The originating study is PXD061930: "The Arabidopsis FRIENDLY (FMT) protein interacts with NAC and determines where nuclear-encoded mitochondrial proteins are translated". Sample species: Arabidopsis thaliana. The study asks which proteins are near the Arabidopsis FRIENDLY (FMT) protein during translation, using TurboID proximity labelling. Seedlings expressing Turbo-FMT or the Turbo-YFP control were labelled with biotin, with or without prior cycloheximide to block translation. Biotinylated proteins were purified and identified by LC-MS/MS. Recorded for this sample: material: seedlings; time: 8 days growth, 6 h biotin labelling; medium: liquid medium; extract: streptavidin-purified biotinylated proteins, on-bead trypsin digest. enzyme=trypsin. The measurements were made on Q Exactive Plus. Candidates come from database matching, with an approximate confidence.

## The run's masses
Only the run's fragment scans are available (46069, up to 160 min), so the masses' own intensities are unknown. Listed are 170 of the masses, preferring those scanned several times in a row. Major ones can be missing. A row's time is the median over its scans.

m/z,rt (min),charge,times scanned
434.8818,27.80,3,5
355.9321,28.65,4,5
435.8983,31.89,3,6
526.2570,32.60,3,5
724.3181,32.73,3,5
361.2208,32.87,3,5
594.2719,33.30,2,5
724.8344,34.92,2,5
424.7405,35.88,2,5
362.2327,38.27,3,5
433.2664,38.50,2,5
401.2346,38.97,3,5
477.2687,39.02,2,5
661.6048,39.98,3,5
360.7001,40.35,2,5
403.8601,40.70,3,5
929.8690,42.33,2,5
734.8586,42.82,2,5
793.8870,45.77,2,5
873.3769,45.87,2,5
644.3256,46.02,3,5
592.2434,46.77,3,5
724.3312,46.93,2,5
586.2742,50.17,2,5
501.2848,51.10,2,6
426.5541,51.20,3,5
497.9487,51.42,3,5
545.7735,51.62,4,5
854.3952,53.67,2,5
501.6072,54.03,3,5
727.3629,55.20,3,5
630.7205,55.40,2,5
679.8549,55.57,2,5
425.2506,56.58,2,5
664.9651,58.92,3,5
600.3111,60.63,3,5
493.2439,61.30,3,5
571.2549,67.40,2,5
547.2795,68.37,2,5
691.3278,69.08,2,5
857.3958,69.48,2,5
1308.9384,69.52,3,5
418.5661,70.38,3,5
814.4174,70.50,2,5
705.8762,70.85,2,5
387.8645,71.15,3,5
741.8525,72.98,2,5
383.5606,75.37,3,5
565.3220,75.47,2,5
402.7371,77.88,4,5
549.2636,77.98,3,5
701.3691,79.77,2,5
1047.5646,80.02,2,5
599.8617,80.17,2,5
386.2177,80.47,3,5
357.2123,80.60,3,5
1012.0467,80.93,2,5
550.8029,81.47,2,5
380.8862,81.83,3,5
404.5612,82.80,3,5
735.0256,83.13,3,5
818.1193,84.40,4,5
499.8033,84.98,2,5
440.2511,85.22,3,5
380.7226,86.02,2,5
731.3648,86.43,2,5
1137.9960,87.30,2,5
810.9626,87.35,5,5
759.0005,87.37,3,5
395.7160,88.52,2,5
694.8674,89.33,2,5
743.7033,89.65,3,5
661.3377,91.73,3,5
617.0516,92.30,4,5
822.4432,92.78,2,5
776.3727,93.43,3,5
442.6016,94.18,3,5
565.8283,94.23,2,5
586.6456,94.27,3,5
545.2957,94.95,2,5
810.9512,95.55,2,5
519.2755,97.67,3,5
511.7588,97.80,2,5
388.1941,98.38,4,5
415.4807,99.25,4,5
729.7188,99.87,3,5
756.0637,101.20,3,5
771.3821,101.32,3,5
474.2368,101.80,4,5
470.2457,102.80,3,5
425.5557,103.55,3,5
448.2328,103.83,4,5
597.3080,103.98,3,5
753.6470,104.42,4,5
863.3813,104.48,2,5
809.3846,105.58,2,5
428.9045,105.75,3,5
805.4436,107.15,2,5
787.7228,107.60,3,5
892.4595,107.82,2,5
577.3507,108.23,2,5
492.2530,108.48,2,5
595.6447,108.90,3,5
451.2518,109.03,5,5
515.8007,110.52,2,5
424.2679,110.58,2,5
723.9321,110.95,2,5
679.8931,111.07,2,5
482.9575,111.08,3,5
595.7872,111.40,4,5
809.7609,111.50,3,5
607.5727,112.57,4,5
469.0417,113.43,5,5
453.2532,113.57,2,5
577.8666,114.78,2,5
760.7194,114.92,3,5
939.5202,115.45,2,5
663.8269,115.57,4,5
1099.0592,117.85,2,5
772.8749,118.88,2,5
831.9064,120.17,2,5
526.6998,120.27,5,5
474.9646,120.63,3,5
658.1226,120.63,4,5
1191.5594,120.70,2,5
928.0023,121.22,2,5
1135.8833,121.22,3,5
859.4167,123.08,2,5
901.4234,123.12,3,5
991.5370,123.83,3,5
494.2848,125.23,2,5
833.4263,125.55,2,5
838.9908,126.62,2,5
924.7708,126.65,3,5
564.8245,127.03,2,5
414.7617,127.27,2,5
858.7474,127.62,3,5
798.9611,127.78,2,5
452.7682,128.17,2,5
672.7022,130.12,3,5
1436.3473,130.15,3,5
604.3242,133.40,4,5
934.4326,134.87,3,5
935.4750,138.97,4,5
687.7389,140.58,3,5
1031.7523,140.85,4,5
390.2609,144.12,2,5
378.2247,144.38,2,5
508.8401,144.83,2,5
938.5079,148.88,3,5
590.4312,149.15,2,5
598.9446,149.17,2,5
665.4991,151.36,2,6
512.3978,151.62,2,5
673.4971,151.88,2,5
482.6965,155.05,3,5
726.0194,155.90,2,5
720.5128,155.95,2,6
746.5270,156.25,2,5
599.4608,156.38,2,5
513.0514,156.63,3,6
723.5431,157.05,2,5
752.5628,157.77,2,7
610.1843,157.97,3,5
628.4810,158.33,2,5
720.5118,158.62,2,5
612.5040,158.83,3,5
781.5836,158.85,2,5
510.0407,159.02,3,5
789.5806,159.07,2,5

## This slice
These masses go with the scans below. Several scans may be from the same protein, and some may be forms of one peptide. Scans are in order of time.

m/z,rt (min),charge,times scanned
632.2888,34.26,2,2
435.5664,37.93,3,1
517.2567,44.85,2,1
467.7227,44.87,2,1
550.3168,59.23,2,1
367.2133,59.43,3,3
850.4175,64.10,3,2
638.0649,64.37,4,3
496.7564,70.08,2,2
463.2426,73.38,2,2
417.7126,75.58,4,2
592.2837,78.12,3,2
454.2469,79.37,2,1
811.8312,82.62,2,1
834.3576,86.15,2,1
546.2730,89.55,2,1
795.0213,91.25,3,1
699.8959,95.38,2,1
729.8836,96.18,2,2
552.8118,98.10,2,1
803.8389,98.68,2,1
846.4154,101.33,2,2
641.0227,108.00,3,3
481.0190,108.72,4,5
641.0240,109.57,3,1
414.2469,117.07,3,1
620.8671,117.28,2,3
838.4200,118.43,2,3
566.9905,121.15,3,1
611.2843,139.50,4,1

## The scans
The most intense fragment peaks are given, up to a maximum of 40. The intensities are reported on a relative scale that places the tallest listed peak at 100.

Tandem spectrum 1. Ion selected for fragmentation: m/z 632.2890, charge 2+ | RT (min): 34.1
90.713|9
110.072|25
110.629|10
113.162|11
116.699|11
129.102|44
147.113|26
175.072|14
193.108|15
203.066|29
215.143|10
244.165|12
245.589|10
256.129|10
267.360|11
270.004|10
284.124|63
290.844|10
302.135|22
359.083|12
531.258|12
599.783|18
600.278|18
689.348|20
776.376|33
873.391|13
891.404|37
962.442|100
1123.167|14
Ranking:
* DSVADSSQETPK (99%)
Protein: DUF676 domain-containing protein (At5g51180, A0A178UMN7)
Peak assignments: 129.102 y1-H2O+, 147.113 y1+, 175.072 a2+, 203.066 b2+, 244.165 y2+, 284.124 b3-H2O+, 302.135 b3+, 531.258 y10++, 689.348 y6+, 776.376 y7+, 873.391 y8-H2O+, 891.404 y8+, 962.442 y9+

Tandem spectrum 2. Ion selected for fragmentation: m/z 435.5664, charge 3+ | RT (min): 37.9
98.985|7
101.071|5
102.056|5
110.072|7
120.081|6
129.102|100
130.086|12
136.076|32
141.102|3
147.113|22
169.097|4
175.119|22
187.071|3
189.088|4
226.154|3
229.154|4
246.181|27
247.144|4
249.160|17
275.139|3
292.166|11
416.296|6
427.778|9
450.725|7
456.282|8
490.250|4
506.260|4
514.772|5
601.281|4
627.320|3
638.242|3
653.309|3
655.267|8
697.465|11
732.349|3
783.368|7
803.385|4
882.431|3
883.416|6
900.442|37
Ranking:
* LYKPANQEDVK (99%)
Protein: DUF676 domain-containing protein (At5g51180, A0A178UMN7)
Peak assignments: 101.071 imm Q, 102.056 imm E, 129.102 y1-H2O+, 130.086 y1-NH3+, 136.076 imm Y, 141.102 internal-PA-CO, 147.113 y1+, 169.097 internal-PA, 226.154 internal-KP, 229.154 y2-NH3+, 246.181 y2+, 249.160 a2+, 292.166 internal-YK, 450.725 y8++, 490.250 y4+, 506.260 y9-NH3++, 514.772 y9++, 601.281 y5-NH3+, 655.267 internal-PANQED, 732.349 y6+, 803.385 y7+, 882.431 y8-H2O+, 883.416 y8-NH3+, 900.442 y8+

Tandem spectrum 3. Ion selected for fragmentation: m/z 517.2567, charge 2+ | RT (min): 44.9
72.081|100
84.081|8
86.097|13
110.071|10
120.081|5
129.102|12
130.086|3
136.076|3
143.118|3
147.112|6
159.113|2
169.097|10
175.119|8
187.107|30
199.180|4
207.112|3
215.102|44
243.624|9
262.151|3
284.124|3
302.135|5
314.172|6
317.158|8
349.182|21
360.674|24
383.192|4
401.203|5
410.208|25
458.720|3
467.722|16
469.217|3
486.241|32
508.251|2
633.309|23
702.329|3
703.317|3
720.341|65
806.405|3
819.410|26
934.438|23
Ranking:
* VDVSFHSSR (99%)
Protein: DUF676 domain-containing protein (At5g51180, A0A178UMN7)
Peak assignments: 72.081 imm V, 110.071 imm H, 120.081 imm F, 175.119 y1+, 187.107 a2+, 215.102 b2+, 243.624 y4++, 262.151 y2+, 284.124 internal-DVS-H2O, 302.135 internal-DVS, 314.172 b3+, 317.158 y5++, 349.182 y3+, 360.674 y6++, 383.192 b4-H2O+, 401.203 b4+, 410.208 y7++, 458.720 y8-H2O++, 467.722 y8++, 469.217 y4-NH3+, 486.241 y4+, 508.251 parent-H2O++, 633.309 y5+, 702.329 y6-H2O+, 703.317 y6-NH3+, 720.341 y6+, 819.410 y7+, 934.438 y8+

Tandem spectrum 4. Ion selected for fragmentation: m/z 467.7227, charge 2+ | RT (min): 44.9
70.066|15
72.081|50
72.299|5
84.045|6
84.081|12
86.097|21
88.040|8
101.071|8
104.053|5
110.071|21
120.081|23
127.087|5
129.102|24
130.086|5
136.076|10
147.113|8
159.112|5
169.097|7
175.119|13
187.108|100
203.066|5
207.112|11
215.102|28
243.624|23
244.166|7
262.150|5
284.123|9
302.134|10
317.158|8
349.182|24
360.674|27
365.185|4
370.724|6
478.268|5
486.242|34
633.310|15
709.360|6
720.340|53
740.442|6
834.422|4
Compared with scan 3, this peptide measures about 99.07 Da lighter. Shared peaks include that scan's y2+, y3+, y4+, y4++, y5+, y5++, y6+ and y6++. Moved by the same mass: that scan's b3+ to 215.102 (b2+ here), b4+ to 302.134 (b3+ here).
Ranking:
* DVSFHSSR (99%)
Protein: DUF676 domain-containing protein (At5g51180, A0A178UMN7)
Peak assignments: 72.081 imm V, 88.040 a1+, 110.071 imm H, 120.081 imm F, 175.119 y1+, 187.108 a2+, 215.102 b2+, 243.624 y4++, 262.150 y2+, 284.123 b3-H2O+, 302.134 b3+, 317.158 y5++, 349.182 y3+, 360.674 y6++, 486.242 y4+, 633.310 y5+, 720.340 y6+

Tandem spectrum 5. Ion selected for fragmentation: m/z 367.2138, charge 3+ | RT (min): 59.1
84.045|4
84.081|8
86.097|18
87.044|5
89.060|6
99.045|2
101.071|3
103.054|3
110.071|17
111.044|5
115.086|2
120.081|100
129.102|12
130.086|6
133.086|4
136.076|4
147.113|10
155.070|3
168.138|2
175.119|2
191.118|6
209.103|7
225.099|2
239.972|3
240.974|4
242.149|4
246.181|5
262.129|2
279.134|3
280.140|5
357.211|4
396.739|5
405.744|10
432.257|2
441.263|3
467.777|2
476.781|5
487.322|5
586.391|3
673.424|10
Ranking:
* FAAHSVIQVK (99%)
Protein: DUF676 domain-containing protein (At5g51180, A0A178UMN7)
Peak assignments: 84.045 imm Q-NH3, 84.081 imm K-NH3, 86.097 imm L/I, 101.071 imm Q, 110.071 imm H, 120.081 imm F, 129.102 y1-H2O+, 130.086 y1-NH3+, 147.113 y1+, 191.118 a2+, 209.103 internal-AH, 225.099 internal-HS, 242.149 internal-IQ, 246.181 y2+, 280.140 internal-AAH, 357.211 y3-NH3+, 396.739 y7-H2O++, 405.744 y7++, 432.257 y8-H2O++, 441.263 y8++, 467.777 y9-H2O++, 476.781 y9++, 487.322 y4+, 586.391 y5+, 673.424 y6+

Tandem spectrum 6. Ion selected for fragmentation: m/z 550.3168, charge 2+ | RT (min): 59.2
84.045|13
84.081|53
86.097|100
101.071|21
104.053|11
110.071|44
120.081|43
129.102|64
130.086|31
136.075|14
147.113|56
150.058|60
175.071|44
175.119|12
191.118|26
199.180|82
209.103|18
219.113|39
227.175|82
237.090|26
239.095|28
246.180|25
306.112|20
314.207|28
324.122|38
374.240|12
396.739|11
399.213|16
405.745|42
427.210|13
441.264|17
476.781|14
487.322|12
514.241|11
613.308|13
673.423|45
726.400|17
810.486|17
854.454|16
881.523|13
Same neutral mass as scan 5, at another charge and at about the same time. Recurring here: scan 5's y1+, y2+, y4+, y6+, y7++, y8++ and y9++.
Ranking:
* FAAHSVIQVK (99%)
Protein: DUF676 domain-containing protein (At5g51180, A0A178UMN7)
Peak assignments: 84.045 imm Q-NH3, 84.081 imm K-NH3, 86.097 imm L/I, 101.071 imm Q, 110.071 imm H, 120.081 imm F, 129.102 y1-H2O+, 130.086 y1-NH3+, 147.113 y1+, 191.118 a2+, 209.103 internal-AH, 219.113 b2+, 246.180 y2+, 374.240 y3+, 396.739 y7-H2O++, 399.213 a4+, 405.745 y7++, 427.210 b4+, 441.264 y8++, 476.781 y9++, 487.322 y4+, 514.241 b5+, 613.308 b6+, 673.423 y6+, 726.400 b7+, 810.486 y7+, 854.454 b8+, 881.523 y8+

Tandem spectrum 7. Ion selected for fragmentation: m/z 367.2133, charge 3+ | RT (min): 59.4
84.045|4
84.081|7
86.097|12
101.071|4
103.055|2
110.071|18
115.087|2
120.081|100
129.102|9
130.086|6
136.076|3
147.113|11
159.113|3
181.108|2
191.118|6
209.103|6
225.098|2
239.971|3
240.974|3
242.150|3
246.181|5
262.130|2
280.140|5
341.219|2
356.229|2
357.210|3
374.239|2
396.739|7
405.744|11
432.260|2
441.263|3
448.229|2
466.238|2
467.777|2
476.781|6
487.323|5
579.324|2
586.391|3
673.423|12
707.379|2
The same neutral mass as scan 6, at another charge and at about the same time. Recurring here: scan 6's y1+, y2+, y3+, y4+, y6+, y7++, y8++ and y9++.
Ranking:
* FAAHSVIQVK (99%)
Protein: DUF676 domain-containing protein (At5g51180, A0A178UMN7)
Peak assignments: 84.045 imm Q-NH3, 84.081 imm K-NH3, 86.097 imm L/I, 101.071 imm Q, 110.071 imm H, 120.081 imm F, 129.102 y1-H2O+, 130.086 y1-NH3+, 147.113 y1+, 181.108 internal-AH-CO, 191.118 a2+, 209.103 internal-AH, 225.098 internal-HS, 242.150 internal-IQ, 246.181 y2+, 280.140 internal-AAH, 341.219 internal-VIQ, 356.229 y3-H2O+, 357.210 y3-NH3+, 374.239 y3+, 396.739 y7-H2O++, 405.744 y7++, 432.260 y8-H2O++, 441.263 y8++, 467.777 y9-H2O++, 476.781 y9++, 487.323 y4+, 586.391 y5+, 673.423 y6+

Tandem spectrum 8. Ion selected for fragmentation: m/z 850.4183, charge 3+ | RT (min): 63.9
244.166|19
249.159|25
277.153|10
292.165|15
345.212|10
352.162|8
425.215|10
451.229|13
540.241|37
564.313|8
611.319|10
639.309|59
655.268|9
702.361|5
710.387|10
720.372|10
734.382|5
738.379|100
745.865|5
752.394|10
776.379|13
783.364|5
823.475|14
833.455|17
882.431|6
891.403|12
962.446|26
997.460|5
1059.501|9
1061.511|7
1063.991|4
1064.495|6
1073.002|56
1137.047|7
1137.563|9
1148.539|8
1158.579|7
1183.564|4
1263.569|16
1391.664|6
Compared with scan 2, the neutral mass is about 1244.56 Da heavier. Shifted by that mass, divided by the ion's charge: that scan's y1+ to 1391.664 (y13+ here), y8++ to 1073.002 (y20++ here), y9++ to 1137.047 (y21++ here).
Ranking:
* LYKPANQEDVKDSVADSSQETPK (99%)
Protein: DUF676 domain-containing protein (At5g51180, A0A178UMN7)
Peak assignments: 244.166 y2+, 249.159 a2+, 277.153 b2+, 292.165 internal-YK, 345.212 y3+, 540.241 internal-PANQE, 655.268 internal-PANQED, 745.865 y14++, 776.379 y7+, 891.403 y8+, 962.446 y9+, 1059.501 b9+, 1061.511 y10+, 1063.991 y20-H2O++, 1064.495 y20-NH3++, 1073.002 y20++, 1137.047 y21++, 1148.539 y11+, 1158.579 b10+, 1263.569 y12+, 1391.664 y13+

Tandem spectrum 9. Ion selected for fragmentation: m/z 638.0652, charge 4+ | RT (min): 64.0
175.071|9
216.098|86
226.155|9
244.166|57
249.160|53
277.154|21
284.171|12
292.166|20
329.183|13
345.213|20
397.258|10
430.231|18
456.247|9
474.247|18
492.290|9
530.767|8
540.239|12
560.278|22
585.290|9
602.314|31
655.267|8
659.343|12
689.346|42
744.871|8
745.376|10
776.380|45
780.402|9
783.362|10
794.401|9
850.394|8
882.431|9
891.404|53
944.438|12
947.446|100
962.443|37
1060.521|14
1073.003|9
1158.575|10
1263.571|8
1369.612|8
The same neutral mass as scan 8, in a different charge state and at about the same time. The peaks in common include scan 8's b10+, y2+, y3+, y7+, y8+, y9+, y12+ and y20++.
Ranking:
* LYKPANQEDVKDSVADSSQETPK (99%)
Protein: DUF676 domain-containing protein (At5g51180, A0A178UMN7)
Peak assignments: 175.071 internal-SS, 226.155 y2-H2O+, 244.166 y2+, 249.160 a2+, 277.154 b2+, 292.166 internal-YK, 345.213 y3+, 456.247 y4-H2O+, 540.239 internal-PANQE, 585.290 y5-NH3+, 602.314 y5+, 655.267 internal-PANQED, 689.346 y6+, 744.871 b13++, 745.376 b13++ isotope, 776.380 y7+, 794.401 b14++, 891.404 y8+, 944.438 y9-H2O+, 962.443 y9+, 1073.003 y20++, 1158.575 b10+, 1263.571 y12+
Probable co-eluting peptide: TNLPEYQGPEK (2+, m/z 638.31): 216.098 b2+, 329.183 b3+, 430.231 y4+, 850.394 y7+, 947.446 y8+

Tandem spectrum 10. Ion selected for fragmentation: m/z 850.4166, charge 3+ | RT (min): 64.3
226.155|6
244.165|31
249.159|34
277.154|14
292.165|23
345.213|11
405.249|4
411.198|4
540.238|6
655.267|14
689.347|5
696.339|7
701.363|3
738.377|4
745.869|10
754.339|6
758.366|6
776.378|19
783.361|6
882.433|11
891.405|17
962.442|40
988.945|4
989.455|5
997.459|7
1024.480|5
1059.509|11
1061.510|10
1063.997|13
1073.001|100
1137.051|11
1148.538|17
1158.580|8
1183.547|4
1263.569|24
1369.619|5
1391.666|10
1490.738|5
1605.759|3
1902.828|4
Same neutral mass as scan 9, in a different charge state and at about the same time. Recurring here: that scan's y2+, y3+, y6+, y7+, y8+, y9+, y12+ and y20++.
Ranking:
* LYKPANQEDVKDSVADSSQETPK (99%)
Protein: DUF676 domain-containing protein (At5g51180, A0A178UMN7)
Peak assignments: 226.155 y2-H2O+, 244.165 y2+, 249.159 a2+, 277.154 b2+, 292.165 internal-YK, 345.213 y3+, 405.249 b3+, 411.198 internal-PANQ, 540.238 internal-PANQE, 655.267 internal-PANQED, 689.347 y6+, 696.339 y13++, 745.869 y14++, 758.366 y7-H2O+, 776.378 y7+, 891.405 y8+, 962.442 y9+, 1024.480 y19++, 1059.509 b9+, 1061.510 y10+, 1063.997 y20-H2O++, 1073.001 y20++, 1137.051 y21++, 1148.538 y11+, 1158.580 b10+, 1263.569 y12+, 1391.666 y13+, 1490.738 y14+, 1605.759 y15+

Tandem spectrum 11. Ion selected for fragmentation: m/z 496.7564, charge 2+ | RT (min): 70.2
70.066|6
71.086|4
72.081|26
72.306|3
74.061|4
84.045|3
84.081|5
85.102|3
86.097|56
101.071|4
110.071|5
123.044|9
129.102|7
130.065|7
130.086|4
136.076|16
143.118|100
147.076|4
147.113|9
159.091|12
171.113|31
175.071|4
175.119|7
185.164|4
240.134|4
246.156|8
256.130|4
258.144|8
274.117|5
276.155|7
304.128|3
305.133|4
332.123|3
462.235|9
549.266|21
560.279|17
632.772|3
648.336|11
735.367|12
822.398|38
Ranking:
* GLSSVSWEK (99%)
Protein: DUF676 domain-containing protein (At5g51180, A0A178UMN7)
Peak assignments: 72.081 imm V, 84.045 imm E-H2O, 84.081 imm K-NH3, 86.097 imm L/I, 129.102 y1-H2O+, 130.086 y1-NH3+, 143.118 a2+, 147.076 internal-SS-CO, 147.113 y1+, 159.091 imm W, 171.113 b2+, 175.071 internal-SS, 240.134 b3-H2O+, 258.144 b3+, 274.117 internal-SW, 276.155 y2+, 462.235 y3+, 549.266 y4+, 648.336 y5+, 735.367 y6+, 822.398 y7+

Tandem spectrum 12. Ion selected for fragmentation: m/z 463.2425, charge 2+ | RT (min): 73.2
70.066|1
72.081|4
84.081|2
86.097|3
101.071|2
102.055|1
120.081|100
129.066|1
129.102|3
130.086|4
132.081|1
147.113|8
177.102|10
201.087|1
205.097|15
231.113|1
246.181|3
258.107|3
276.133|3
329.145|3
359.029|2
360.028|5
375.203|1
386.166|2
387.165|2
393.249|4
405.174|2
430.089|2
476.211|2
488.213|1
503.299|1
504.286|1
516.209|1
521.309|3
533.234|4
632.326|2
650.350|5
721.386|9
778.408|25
Ranking:
* FGAEQFVK (99%)
Protein: DUF676 domain-containing protein (At5g51180, A0A178UMN7)
Peak assignments: 72.081 imm V, 84.081 imm K-NH3, 101.071 imm Q, 102.055 imm E, 120.081 imm F, 129.066 internal-GA, 129.102 y1-H2O+, 130.086 y1-NH3+, 147.113 y1+, 177.102 a2+, 201.087 internal-AE, 205.097 b2+, 246.181 y2+, 258.107 internal-EQ, 276.133 b3+, 329.145 internal-AEQ, 375.203 internal-QFV, 386.166 internal-GAEQ, 387.165 b4-H2O+, 393.249 y3+, 405.174 b4+, 476.211 internal-AEQF, 503.299 y4-H2O+, 504.286 y4-NH3+, 516.209 b5-NH3+, 521.309 y4+, 533.234 b5+, 650.350 y5+, 721.386 y6+, 778.408 y7+

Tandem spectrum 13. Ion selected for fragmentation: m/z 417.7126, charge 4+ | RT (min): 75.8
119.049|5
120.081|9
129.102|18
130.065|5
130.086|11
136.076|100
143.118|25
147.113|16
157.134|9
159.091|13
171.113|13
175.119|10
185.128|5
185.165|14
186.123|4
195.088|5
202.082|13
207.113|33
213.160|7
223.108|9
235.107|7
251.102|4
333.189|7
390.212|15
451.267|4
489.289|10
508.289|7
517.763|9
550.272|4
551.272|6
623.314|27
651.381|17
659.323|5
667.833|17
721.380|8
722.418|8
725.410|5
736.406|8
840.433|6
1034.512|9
Ranking:
* VAYSNVGHDHVVGWK (99%)
Protein: DUF676 domain-containing protein (At5g51180, A0A178UMN7)
Peak assignments: 129.102 y1-H2O+, 130.086 y1-NH3+, 136.076 imm Y, 143.118 a2+, 147.113 y1+, 159.091 imm W, 171.113 b2+, 195.088 internal-GH, 202.082 internal-SN, 207.113 internal-AY-CO, 223.108 internal-YS-CO, 235.107 internal-AY, 251.102 internal-YS, 333.189 y2+, 390.212 y3+, 489.289 y4+, 517.763 y9++, 659.323 b13-H2O++, 667.833 y12++, 725.410 y6+, 840.433 y7+, 1034.512 y9+

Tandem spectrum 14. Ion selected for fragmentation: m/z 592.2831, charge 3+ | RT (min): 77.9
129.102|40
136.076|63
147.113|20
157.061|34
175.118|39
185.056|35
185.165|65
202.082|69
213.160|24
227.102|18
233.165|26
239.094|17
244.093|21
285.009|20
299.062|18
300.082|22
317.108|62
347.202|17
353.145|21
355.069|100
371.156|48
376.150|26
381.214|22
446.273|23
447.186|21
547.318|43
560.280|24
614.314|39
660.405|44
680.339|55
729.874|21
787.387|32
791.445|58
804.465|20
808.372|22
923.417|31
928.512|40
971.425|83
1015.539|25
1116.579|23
Ranking:
* SNDVDQTSHMLTVATR (99%)
Protein: Ubiquitin carboxyl-terminal hydrolase 6 (UBP6, Q949Y0)
Peak assignments: 175.118 y1+, 185.056 b2-NH3+, 202.082 b2+, 244.093 internal-DQ, 300.082 b3-NH3+, 317.108 b3+, 347.202 y3+, 446.273 y4+, 547.318 y5+, 614.314 y11-NH3++, 660.405 y6+, 680.339 y12++, 729.874 y13++, 787.387 y14++, 791.445 y7+, 928.512 y8+, 1015.539 y9+, 1116.579 y10+

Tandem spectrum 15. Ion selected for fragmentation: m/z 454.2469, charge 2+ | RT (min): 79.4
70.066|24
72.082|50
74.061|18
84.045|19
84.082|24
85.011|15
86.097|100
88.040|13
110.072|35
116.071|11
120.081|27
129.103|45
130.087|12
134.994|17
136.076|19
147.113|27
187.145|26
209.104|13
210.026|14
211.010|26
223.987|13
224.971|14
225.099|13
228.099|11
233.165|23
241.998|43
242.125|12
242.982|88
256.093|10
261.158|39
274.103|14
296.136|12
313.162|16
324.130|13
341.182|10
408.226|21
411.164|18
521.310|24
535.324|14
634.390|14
Ranking:
* DGTLLFNK (99%)
Protein: Cytochrome b5 domain-containing protein RLF (RLF, Q9LXD1)
Peak assignments: 74.061 imm T, 84.082 imm K-NH3, 86.097 imm L/I, 88.040 a1+, 120.081 imm F, 129.103 y1-H2O+, 130.087 y1-NH3+, 147.113 y1+, 256.093 b3-H2O+, 261.158 y2+, 274.103 b3+, 408.226 y3+, 521.310 y4+, 634.390 y5+

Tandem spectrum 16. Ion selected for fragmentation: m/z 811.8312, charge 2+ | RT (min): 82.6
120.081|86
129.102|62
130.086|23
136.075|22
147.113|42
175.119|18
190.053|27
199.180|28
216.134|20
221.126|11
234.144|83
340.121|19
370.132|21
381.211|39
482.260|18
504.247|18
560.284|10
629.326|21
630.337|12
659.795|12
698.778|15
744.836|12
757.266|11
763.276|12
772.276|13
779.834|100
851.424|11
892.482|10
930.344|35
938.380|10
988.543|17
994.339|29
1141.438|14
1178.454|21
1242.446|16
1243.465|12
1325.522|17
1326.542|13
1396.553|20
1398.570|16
Ranking:
* (+42.01)-M(+15.99)DTSRDDDFTFSK (90%)
Protein: Cytochrome b5 domain-containing protein RLF (RLF, Q9LXD1)
Peak assignments: 120.081 imm F, 129.102 y1-H2O+, 130.086 y1-NH3+, 147.113 y1+, 190.053 b1+, 216.134 y2-H2O+, 234.144 y2+, 381.211 y3+, 482.260 y4+, 629.326 y5+, 659.795 y11++, 779.834 parent-CH4SO++, 930.344 b8-CH4SO+, 994.339 b8+, 1178.454 b10-CH4SO+, 1242.446 b10+, 1325.522 b11-CH4SO+

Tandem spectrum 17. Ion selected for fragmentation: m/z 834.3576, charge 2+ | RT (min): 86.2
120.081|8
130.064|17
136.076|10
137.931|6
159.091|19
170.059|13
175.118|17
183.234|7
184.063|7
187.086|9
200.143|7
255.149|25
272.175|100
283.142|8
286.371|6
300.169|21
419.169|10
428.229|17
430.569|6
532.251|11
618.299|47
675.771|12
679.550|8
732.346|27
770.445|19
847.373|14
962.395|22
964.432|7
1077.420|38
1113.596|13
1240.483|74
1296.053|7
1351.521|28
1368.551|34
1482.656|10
Ranking:
* WIQYDDDNPSMQR (99%)
Protein: Ubiquitin carboxyl-terminal hydrolase 6 (UBP6, Q949Y0)
Peak assignments: 136.076 imm Y, 159.091 imm W, 175.118 y1+, 272.175 a2+, 300.169 b2+, 428.229 b3+, 618.299 y5+, 675.771 y11-H2O++, 732.346 y6+, 847.373 y7+, 962.395 y8+, 1077.420 y9+, 1240.483 y10+, 1351.521 y11-NH3+, 1368.551 y11+

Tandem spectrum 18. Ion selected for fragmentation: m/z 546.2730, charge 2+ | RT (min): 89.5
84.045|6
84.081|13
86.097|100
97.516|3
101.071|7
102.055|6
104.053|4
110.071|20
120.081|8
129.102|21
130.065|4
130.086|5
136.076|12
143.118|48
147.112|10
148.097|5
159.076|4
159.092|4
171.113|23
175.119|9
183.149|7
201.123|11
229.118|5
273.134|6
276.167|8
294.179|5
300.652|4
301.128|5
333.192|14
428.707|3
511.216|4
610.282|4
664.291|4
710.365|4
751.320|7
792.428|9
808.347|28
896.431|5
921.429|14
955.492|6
Ranking:
* GILGSTDDWK (99%)
Protein: DUF676 domain-containing protein (At5g51180, A0A178UMN7)
Peak assignments: 84.081 imm K-NH3, 86.097 imm L/I, 129.102 y1-H2O+, 130.086 y1-NH3+, 143.118 a2+, 147.112 y1+, 159.092 imm W, 171.113 b2+, 333.192 y2+, 664.291 y5+, 751.320 y6+, 808.347 y7+, 921.429 y8+

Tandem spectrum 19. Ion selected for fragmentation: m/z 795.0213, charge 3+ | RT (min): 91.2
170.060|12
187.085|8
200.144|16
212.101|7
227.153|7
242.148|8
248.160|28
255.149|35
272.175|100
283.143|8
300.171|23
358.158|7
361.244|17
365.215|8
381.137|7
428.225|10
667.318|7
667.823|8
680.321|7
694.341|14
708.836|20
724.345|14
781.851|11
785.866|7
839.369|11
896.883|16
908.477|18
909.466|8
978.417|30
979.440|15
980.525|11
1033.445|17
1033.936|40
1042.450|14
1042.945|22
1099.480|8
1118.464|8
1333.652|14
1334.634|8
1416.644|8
Against scan 17, the neutral mass is about 715.34 Da heavier. Shared peaks include scan 17's b2+ and b3+. Shifted by that mass: that scan's y5+ to 1333.652 (y11+ here).
Ranking:
* WIQYDDDNPSMQREEDITK (99%)
Protein: Ubiquitin carboxyl-terminal hydrolase 6 (UBP6, Q949Y0)
Peak assignments: 212.101 internal-NP, 242.148 internal-IQ, 248.160 y2+, 272.175 a2+, 300.171 b2+, 358.158 internal-EDI, 361.244 y3+, 428.225 b3+, 667.318 y11++, 667.823 y11++ isotope, 724.345 y12++, 781.851 y13++, 839.369 y14++, 896.883 y15++, 978.417 y16++, 1033.445 y17-H2O++, 1033.936 y17-NH3++, 1042.450 y17++, 1042.945 y17++ isotope, 1333.652 y11+

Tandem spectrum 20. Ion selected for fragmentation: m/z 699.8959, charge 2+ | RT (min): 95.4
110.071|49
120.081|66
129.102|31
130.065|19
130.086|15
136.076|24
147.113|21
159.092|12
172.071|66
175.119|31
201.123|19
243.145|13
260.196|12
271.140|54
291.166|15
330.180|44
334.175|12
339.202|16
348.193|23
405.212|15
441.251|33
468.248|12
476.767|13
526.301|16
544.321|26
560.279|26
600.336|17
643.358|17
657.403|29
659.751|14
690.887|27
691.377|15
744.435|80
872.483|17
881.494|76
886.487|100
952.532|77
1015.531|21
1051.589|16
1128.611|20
Ranking:
* ISFVAHSLGGLAAR (99%)
Protein: DUF676 domain-containing protein (At5g51180, A0A178UMN7)
Peak assignments: 110.071 imm H, 120.081 imm F, 175.119 y1+, 201.123 b2+, 330.180 b3-H2O+, 334.175 internal-SFV, 348.193 b3+, 405.212 internal-SFVA, 441.251 y9++, 476.767 y10++, 526.301 y11++, 544.321 y6+, 643.358 y13++, 657.403 y7+, 690.887 parent-H2O++, 691.377 parent-NH3++, 744.435 y8+, 881.494 y9+, 952.532 y10+, 1051.589 y11+

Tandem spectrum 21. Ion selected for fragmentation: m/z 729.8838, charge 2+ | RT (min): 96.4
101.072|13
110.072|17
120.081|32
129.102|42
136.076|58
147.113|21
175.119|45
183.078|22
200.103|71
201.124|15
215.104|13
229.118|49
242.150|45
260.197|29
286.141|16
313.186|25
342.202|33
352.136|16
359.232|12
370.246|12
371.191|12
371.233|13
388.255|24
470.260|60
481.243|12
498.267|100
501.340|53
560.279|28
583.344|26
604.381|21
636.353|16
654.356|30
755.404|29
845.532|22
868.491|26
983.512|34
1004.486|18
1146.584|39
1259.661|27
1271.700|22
Ranking:
* AQLYDLTGVPPER (99%)
Protein: Ubiquitin carboxyl-terminal hydrolase 6 (UBP6, Q949Y0)
Peak assignments: 101.072 imm Q, 136.076 imm Y, 175.119 y1+, 183.078 b2-NH3+, 200.103 b2+, 201.124 internal-DL-CO, 229.118 internal-DL, 242.150 internal-QL, 313.186 b3+, 481.243 y4-NH3+, 498.267 y4+, 654.356 y6+, 755.404 y7+, 868.491 y8+, 983.512 y9+, 1146.584 y10+, 1259.661 y11+

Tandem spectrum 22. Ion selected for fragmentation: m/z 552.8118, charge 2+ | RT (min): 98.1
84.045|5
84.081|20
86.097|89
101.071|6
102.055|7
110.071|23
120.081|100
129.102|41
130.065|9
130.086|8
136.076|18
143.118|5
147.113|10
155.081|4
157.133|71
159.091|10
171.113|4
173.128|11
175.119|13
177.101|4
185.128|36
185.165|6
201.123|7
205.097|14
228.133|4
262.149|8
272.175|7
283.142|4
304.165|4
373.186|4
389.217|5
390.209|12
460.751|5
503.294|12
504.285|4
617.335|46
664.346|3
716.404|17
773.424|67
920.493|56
Ranking:
* ALFGVNLQSR (99%)
Protein: Ubiquitin carboxyl-terminal hydrolase 6 (UBP6, Q949Y0)
Peak assignments: 84.045 imm Q-NH3, 86.097 imm L/I, 101.071 imm Q, 120.081 imm F, 157.133 a2+, 175.119 y1+, 177.101 internal-FG-CO, 185.128 b2+, 205.097 internal-FG, 228.133 internal-NL, 262.149 y2+, 304.165 internal-FGV, 373.186 y3-NH3+, 389.217 b4+, 390.209 y3+, 460.751 y8++, 503.294 y4+, 617.335 y5+, 716.404 y6+, 773.424 y7+, 920.493 y8+

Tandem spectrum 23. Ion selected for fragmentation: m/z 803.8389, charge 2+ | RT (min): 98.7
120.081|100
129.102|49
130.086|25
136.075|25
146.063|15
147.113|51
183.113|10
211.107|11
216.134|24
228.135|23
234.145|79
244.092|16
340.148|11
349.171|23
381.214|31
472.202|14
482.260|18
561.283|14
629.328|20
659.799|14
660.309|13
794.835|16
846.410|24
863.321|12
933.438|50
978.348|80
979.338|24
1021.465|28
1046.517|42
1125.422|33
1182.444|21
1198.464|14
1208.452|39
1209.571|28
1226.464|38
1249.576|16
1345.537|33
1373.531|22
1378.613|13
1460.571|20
Relative to scan 16, this peptide measures about 15.98 Da lighter. Recurring here: scan 16's y1+, y2+, y3+, y4+, y5+ and y11++. Shifted by that mass: that scan's b8+ to 978.348, b10+ to 1226.464.
Ranking:
* (+42.01)-MDTSRDDDFTFSK (99%)
Protein: Cytochrome b5 domain-containing protein RLF (RLF, Q9LXD1)
Peak assignments: 120.081 imm F, 129.102 y1-H2O+, 130.086 y1-NH3+, 146.063 a1+, 147.113 y1+, 216.134 y2-H2O+, 234.145 y2+, 381.214 y3+, 482.260 y4+, 629.328 y5+, 659.799 y11++, 794.835 parent-H2O++, 863.321 b7+, 978.348 b8+, 1125.422 b9+, 1198.464 a10+, 1208.452 b10-H2O+, 1226.464 b10+, 1345.537 a11+, 1373.531 b11+, 1460.571 b12+

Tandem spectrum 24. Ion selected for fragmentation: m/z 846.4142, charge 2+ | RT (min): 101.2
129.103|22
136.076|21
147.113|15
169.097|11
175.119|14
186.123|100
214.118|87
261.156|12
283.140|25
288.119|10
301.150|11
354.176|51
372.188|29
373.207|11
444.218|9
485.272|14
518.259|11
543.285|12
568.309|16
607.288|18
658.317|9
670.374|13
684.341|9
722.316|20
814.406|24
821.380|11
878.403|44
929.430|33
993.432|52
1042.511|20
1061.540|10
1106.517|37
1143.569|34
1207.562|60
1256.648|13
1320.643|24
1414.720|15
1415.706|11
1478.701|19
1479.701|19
Ranking:
* NVSALTLDGVDVM(+15.99)GER (99%)
Protein: DUF676 domain-containing protein (At5g51180, A0A178UMN7)
Peak assignments: 175.119 y1+, 186.123 a2+, 214.118 b2+, 283.140 b3-H2O+, 301.150 b3+, 354.176 b4-H2O+, 372.188 b4+, 373.207 internal-SALT, 444.218 y4-CH4SO+, 485.272 b5+, 543.285 y5-CH4SO+, 568.309 b6-H2O+, 607.288 y5+, 658.317 y6-CH4SO+, 722.316 y6+, 814.406 y8-CH4SO+, 821.380 y7+, 878.403 y8+, 929.430 y9-CH4SO+, 993.432 y9+, 1042.511 y10-CH4SO+, 1106.517 y10+, 1143.569 y11-CH4SO+, 1207.562 y11+, 1256.648 y12-CH4SO+, 1320.643 y12+, 1414.720 y14-CH4SO+, 1478.701 y14+, 1479.701 y14+ isotope

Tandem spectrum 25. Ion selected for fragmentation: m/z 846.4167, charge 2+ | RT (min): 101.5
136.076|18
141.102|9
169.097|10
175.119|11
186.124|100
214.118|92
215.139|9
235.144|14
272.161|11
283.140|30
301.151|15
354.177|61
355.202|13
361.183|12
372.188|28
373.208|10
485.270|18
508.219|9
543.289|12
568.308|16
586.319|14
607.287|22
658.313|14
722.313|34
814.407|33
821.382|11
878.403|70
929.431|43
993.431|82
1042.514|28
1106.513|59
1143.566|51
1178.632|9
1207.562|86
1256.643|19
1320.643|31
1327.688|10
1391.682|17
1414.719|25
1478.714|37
The same precursor as scan 24 and at about the same time. Recurring here: that scan's y6+, y7+, y8+, y9+, y10+, y11+, y12+ and y14+.
Ranking:
* NVSALTLDGVDVM(+15.99)GER (99%)
Protein: DUF676 domain-containing protein (At5g51180, A0A178UMN7)
Peak assignments: 175.119 y1+, 186.124 a2+, 214.118 b2+, 215.139 internal-LT, 272.161 internal-SAL, 283.140 b3-H2O+, 301.151 b3+, 354.177 b4-H2O+, 361.183 y3+, 372.188 b4+, 373.208 internal-SALT, 485.270 b5+, 508.219 y4+, 543.289 y5-CH4SO+, 568.308 b6-H2O+, 586.319 b6+, 607.287 y5+, 658.313 y6-CH4SO+, 722.313 y6+, 814.407 y8-CH4SO+, 821.382 y7+, 878.403 y8+, 929.431 y9-CH4SO+, 993.431 y9+, 1042.514 y10-CH4SO+, 1106.513 y10+, 1143.566 y11-CH4SO+, 1207.562 y11+, 1256.643 y12-CH4SO+, 1320.643 y12+, 1327.688 y13-CH4SO+, 1391.682 y13+, 1414.719 y14-CH4SO+, 1478.714 y14+

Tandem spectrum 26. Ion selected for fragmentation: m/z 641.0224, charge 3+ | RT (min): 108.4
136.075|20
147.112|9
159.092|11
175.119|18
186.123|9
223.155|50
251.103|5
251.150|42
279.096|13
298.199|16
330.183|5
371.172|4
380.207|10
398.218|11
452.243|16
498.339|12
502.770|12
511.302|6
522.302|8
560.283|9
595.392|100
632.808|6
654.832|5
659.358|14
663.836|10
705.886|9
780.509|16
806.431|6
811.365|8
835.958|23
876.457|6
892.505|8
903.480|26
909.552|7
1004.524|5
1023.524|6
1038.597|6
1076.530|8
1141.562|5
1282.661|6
Ranking:
* HLFLKDEEEGKPPLLR (99%)
Protein: DUF676 domain-containing protein (At5g51180, A0A178UMN7)
Peak assignments: 175.119 y1+, 186.123 internal-GK, 223.155 a2+, 251.150 b2+, 298.199 y5++, 380.207 b3-H2O+, 398.218 b3+, 498.339 y4+, 511.302 b4+, 595.392 y5+, 654.832 b11-H2O++, 663.836 b11++, 705.886 y12++, 780.509 y7+, 835.958 y14++, 892.505 y15++, 909.552 y8+, 1038.597 y9+, 1141.562 b9+, 1282.661 y11+

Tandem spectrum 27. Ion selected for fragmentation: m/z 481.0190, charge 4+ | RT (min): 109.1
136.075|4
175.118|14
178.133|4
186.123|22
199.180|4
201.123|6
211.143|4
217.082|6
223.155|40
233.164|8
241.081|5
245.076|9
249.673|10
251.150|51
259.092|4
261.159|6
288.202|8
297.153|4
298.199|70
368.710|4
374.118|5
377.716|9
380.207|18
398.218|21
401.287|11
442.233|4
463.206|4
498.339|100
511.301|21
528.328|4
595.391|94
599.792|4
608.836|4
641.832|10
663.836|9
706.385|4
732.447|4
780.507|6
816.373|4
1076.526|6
The same neutral mass as scan 26, in a different charge state. The peaks in common include that scan's b3+, b4+, b11++, y1+, y4+, y5+, y5++ and y7+.
Ranking:
* HLFLKDEEEGKPPLLR (99%)
Protein: DUF676 domain-containing protein (At5g51180, A0A178UMN7)
Peak assignments: 175.118 y1+, 186.123 internal-GK, 211.143 internal-PL, 217.082 internal-DE-CO, 223.155 a2+, 233.164 internal-LF-CO, 241.081 internal-EE-H2O, 245.076 internal-DE, 249.673 y4++, 251.150 b2+, 259.092 internal-EE, 261.159 internal-LF, 288.202 y2+, 298.199 y5++, 368.710 b6-H2O++, 374.118 internal-DEE, 377.716 b6++, 380.207 b3-H2O+, 398.218 b3+, 401.287 y3+, 442.233 b7++, 498.339 y4+, 511.301 b4+, 595.391 y5+, 599.792 b10++, 641.832 y11++, 663.836 b11++, 780.507 y7+

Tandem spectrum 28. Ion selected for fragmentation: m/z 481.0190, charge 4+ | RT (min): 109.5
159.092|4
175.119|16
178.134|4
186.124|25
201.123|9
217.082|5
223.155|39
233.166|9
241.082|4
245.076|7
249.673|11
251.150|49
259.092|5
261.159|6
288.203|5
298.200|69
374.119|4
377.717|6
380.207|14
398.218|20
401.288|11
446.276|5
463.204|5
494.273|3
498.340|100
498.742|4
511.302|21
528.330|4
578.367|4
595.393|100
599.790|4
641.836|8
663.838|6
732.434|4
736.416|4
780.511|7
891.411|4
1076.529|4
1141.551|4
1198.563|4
The same precursor as scan 27 and at about the same time. Recurring here: that scan's y2+, y3+, y4+, y4++, y5+, y5++, y7+ and y11++.
Ranking:
* HLFLKDEEEGKPPLLR (99%)
Protein: DUF676 domain-containing protein (At5g51180, A0A178UMN7)
Peak assignments: 175.119 y1+, 186.124 internal-GK, 217.082 internal-DE-CO, 223.155 a2+, 233.166 internal-LF-CO, 241.082 internal-EE-H2O, 245.076 internal-DE, 249.673 y4++, 251.150 b2+, 259.092 internal-EE, 261.159 internal-LF, 288.203 y2+, 298.200 y5++, 374.119 internal-DEE, 377.717 b6++, 380.207 b3-H2O+, 398.218 b3+, 401.288 y3+, 446.276 y8-H2O++, 498.340 y4+, 511.302 b4+, 578.367 y5-NH3+, 595.393 y5+, 599.790 b10++, 641.836 y11++, 663.838 b11++, 736.416 b6-H2O+, 780.511 y7+, 1141.551 b9+, 1198.563 b10+

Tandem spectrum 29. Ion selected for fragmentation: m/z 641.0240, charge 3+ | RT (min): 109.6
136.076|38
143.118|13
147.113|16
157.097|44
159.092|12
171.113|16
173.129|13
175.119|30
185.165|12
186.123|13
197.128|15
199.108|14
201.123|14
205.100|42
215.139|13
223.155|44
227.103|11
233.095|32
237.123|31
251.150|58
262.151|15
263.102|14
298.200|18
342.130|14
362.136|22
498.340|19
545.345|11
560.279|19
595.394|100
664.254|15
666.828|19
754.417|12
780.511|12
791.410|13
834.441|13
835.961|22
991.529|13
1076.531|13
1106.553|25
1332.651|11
The same neutral mass as scan 27, in a different charge state and at about the same time. Recurring here: that scan's b2+, y1+, y4+, y5+, y5++ and y7+.
Ranking:
* HLFLKDEEEGKPPLLR (90%)
Protein: DUF676 domain-containing protein (At5g51180, A0A178UMN7)
Peak assignments: 175.119 y1+, 223.155 a2+, 251.150 b2+, 298.200 y5++, 498.340 y4+, 595.394 y5+, 754.417 b6+, 780.511 y7+, 835.961 y14++

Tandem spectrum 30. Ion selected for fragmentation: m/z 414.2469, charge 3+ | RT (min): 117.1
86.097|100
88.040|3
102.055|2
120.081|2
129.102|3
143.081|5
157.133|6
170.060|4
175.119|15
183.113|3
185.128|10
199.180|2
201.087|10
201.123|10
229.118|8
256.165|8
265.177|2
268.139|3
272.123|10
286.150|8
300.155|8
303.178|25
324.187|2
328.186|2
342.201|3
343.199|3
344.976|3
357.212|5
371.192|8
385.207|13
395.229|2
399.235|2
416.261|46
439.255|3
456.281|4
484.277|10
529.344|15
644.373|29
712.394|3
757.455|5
Ranking:
* LAAEVLDIIQR (99%)
Protein: DUF676 domain-containing protein (At5g51180, A0A178UMN7)
Peak assignments: 86.097 imm L/I, 88.040 imm D, 102.055 imm E, 143.081 internal-AA, 157.133 a2+, 175.119 y1+, 185.128 b2+, 201.087 internal-AE, 201.123 internal-EV-CO, 229.118 internal-EV, 256.165 b3+, 265.177 y4++, 272.123 internal-AAE, 286.150 y2-NH3+, 300.155 internal-AEV, 303.178 y2+, 328.186 internal-VLD, 342.201 internal-EVL, 357.212 a4+, 371.192 internal-AAEV, 385.207 b4+, 399.235 y3-NH3+, 416.261 y3+, 456.281 a5+, 484.277 b5+, 529.344 y4+, 644.373 y5+, 712.394 b7+, 757.455 y6+

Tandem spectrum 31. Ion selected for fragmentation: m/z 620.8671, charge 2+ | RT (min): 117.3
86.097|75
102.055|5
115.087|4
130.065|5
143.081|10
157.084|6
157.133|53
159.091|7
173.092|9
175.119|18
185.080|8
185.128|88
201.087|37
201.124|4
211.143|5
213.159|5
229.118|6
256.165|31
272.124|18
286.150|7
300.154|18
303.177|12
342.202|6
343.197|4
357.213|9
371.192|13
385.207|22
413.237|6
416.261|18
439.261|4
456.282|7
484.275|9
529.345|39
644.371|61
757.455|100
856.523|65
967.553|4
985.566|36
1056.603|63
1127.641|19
Same neutral mass as scan 30, in a different charge state and at about the same time. Shared peaks include that scan's b4+, b5+, y1+, y2+, y3+, y4+, y5+ and y6+.
Ranking:
* LAAEVLDIIQR (99%)
Protein: DUF676 domain-containing protein (At5g51180, A0A178UMN7)
Peak assignments: 86.097 imm L/I, 102.055 imm E, 115.087 internal-AA-CO, 143.081 internal-AA, 157.133 a2+, 173.092 internal-AE-CO, 175.119 y1+, 185.128 b2+, 201.087 internal-AE, 201.124 internal-EV-CO, 213.159 internal-VL, 229.118 internal-EV, 256.165 b3+, 272.124 internal-AAE, 286.150 y2-NH3+, 300.154 internal-AEV, 303.177 y2+, 342.202 internal-EVL, 357.213 a4+, 371.192 internal-AAEV, 385.207 b4+, 413.237 internal-AEVL, 416.261 y3+, 456.282 a5+, 484.275 b5+, 529.345 y4+, 644.371 y5+, 757.455 y6+, 856.523 y7+, 967.553 y8-H2O+, 985.566 y8+, 1056.603 y9+, 1127.641 y10+

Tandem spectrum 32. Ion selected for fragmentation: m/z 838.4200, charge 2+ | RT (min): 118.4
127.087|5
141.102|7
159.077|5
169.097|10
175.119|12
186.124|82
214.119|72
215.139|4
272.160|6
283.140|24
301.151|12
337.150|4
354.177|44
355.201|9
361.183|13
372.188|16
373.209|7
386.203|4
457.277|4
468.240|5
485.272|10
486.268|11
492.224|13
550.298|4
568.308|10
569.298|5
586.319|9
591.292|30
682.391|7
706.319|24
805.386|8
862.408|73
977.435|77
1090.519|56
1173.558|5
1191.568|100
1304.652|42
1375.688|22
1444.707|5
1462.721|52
Relative to scan 24, this peptide measures about 15.99 Da lighter. Shared peaks include scan 24's b2+, b3+, b4+, b5+ and y1+. Moved by the same mass: that scan's y5+ to 591.292, y6+ to 706.319, y7+ to 805.386, y8+ to 862.408, y9+ to 977.435.
Ranking:
* NVSALTLDGVDVMGER (99%)
Protein: DUF676 domain-containing protein (At5g51180, A0A178UMN7)
Peak assignments: 159.077 internal-SA, 175.119 y1+, 186.124 a2+, 214.119 b2+, 215.139 internal-LT, 272.160 internal-SAL, 283.140 b3-H2O+, 301.151 b3+, 354.177 b4-H2O+, 361.183 y3+, 372.188 b4+, 373.209 internal-SALT, 457.277 a5+, 485.272 b5+, 492.224 y4+, 568.308 b6-H2O+, 569.298 b6-NH3+, 586.319 b6+, 591.292 y5+, 706.319 y6+, 805.386 y7+, 862.408 y8+, 977.435 y9+, 1090.519 y10+, 1173.558 y11-H2O+, 1191.568 y11+, 1304.652 y12+, 1375.688 y13+, 1444.707 y14-H2O+, 1462.721 y14+

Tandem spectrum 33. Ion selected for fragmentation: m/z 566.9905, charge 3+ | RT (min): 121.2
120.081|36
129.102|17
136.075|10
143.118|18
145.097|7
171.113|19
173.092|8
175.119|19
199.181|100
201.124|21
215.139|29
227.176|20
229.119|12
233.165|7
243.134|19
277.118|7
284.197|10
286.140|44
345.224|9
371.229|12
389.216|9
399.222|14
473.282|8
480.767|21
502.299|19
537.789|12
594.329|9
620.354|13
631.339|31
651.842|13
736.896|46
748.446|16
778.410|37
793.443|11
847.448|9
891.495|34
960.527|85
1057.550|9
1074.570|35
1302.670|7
Ranking:
* IIGIDINPDKFQLGR (99%)
Protein: Alcohol dehydrogenase-like 4 (At1g64710, Q8VZ49)
Peak assignments: 120.081 imm F, 143.118 internal-IG-CO, 171.113 internal-IG, 175.119 y1+, 199.181 a2+, 201.124 internal-ID-CO, 227.176 b2+, 229.119 internal-ID, 284.197 b3+, 286.140 internal-GID, 345.224 y3+, 399.222 internal-IGID, 473.282 y4+, 480.767 y8++, 537.789 y9++, 594.329 y10++, 620.354 y5+, 651.842 y11++, 736.896 y13++, 748.446 y6+, 793.443 y14++, 960.527 y8+, 1057.550 y9-NH3+, 1074.570 y9+, 1302.670 y11+
Probable co-eluting peptide: EILFEIVDR (2+, m/z 567.31): 243.134 b2+, 389.216 y3+, 502.299 y4+, 631.339 y5+, 778.410 y6+, 891.495 y7+

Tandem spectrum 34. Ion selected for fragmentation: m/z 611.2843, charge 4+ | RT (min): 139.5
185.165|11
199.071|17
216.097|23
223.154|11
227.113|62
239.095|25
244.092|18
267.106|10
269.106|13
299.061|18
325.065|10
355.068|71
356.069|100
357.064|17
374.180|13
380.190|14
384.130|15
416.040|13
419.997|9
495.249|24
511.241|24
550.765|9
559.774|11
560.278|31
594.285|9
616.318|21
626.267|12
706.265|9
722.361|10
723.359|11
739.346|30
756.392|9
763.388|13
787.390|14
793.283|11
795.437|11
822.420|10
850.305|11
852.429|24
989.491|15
Ranking:
* NEDMHIEGADVIEHIIDHFHA (99%)
Protein: DUF676 domain-containing protein (At5g51180, A0A178UMN7)
Peak assignments: 216.097 a2+, 227.113 y2+, 244.092 b2+, 374.180 y3+, 380.190 internal-HIE, 384.130 internal-DMH, 495.249 y8++, 511.241 y4+, 550.765 y9-H2O++, 559.774 y9++, 616.318 y10++, 626.267 y5+, 723.359 y12++, 739.346 y6+, 787.390 y14++, 852.429 y7+, 989.491 y8+

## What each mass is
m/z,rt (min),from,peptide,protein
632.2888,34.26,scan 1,DSVADSSQETPK,DUF676 domain-containing protein (A0A178UMN7)
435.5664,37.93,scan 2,LYKPANQEDVK,DUF676 domain-containing protein (A0A178UMN7)
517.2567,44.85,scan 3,VDVSFHSSR,DUF676 domain-containing protein (A0A178UMN7)
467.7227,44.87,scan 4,DVSFHSSR,DUF676 domain-containing protein (A0A178UMN7)
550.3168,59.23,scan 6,FAAHSVIQVK,DUF676 domain-containing protein (A0A178UMN7)
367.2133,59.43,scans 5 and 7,FAAHSVIQVK,DUF676 domain-containing protein (A0A178UMN7)
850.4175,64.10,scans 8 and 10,LYKPANQEDVKDSVADSSQETPK,DUF676 domain-containing protein (A0A178UMN7)
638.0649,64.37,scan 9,LYKPANQEDVKDSVADSSQETPK,DUF676 domain-containing protein (A0A178UMN7)
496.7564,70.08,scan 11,GLSSVSWEK,DUF676 domain-containing protein (A0A178UMN7)
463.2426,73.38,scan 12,FGAEQFVK,DUF676 domain-containing protein (A0A178UMN7)
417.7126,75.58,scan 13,VAYSNVGHDHVVGWK,DUF676 domain-containing protein (A0A178UMN7)
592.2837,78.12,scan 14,SNDVDQTSHMLTVATR,UBP6
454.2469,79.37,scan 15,DGTLLFNK,RLF
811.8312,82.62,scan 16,(+42.01)-M(+15.99)DTSRDDDFTFSK,RLF
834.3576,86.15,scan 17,WIQYDDDNPSMQR,UBP6
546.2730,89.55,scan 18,GILGSTDDWK,DUF676 domain-containing protein (A0A178UMN7)
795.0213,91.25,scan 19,WIQYDDDNPSMQREEDITK,UBP6
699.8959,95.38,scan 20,ISFVAHSLGGLAAR,DUF676 domain-containing protein (A0A178UMN7)
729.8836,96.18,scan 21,AQLYDLTGVPPER,UBP6
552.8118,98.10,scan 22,ALFGVNLQSR,UBP6
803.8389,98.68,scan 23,(+42.01)-MDTSRDDDFTFSK,RLF
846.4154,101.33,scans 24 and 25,NVSALTLDGVDVM(+15.99)GER,DUF676 domain-containing protein (A0A178UMN7)
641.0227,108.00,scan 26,HLFLKDEEEGKPPLLR,DUF676 domain-containing protein (A0A178UMN7)
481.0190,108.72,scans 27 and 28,HLFLKDEEEGKPPLLR,DUF676 domain-containing protein (A0A178UMN7)
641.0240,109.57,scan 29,HLFLKDEEEGKPPLLR,DUF676 domain-containing protein (A0A178UMN7)
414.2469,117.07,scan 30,LAAEVLDIIQR,DUF676 domain-containing protein (A0A178UMN7)
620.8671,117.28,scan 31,LAAEVLDIIQR,DUF676 domain-containing protein (A0A178UMN7)
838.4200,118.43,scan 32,NVSALTLDGVDVMGER,DUF676 domain-containing protein (A0A178UMN7)
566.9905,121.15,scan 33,IIGIDINPDKFQLGR,At1g64710
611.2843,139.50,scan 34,NEDMHIEGADVIEHIIDHFHA,DUF676 domain-containing protein (A0A178UMN7)

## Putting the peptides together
- Scans 1, 2, 3, 4, 5, 6, 7, 8, 9, 10, 11, 12, 13, 18, 20, 24, 25, 26, 27, 28, 29, 30, 31, 32 and 34: 15 peptides of DUF676 domain-containing protein (At5g51180, A0A178UMN7). These scans cover residues 42-59, 73-99, 106-119, 125-147, 201-216, 238-252, 307-324 and 327-357 of its 357 residues.
- Scans 14, 17, 19, 21 and 22: 5 peptides of Ubiquitin carboxyl-terminal hydrolase 6 (UBP6, Q949Y0). These scans cover residues 29-41, 141-156, 227-236 and 442-460 of its 482 residues.
- Scans 15, 16 and 23: 2 peptides of Cytochrome b5 domain-containing protein RLF (RLF, Q9LXD1). These scans cover residues 1-13 and 175-182 of its 211 residues.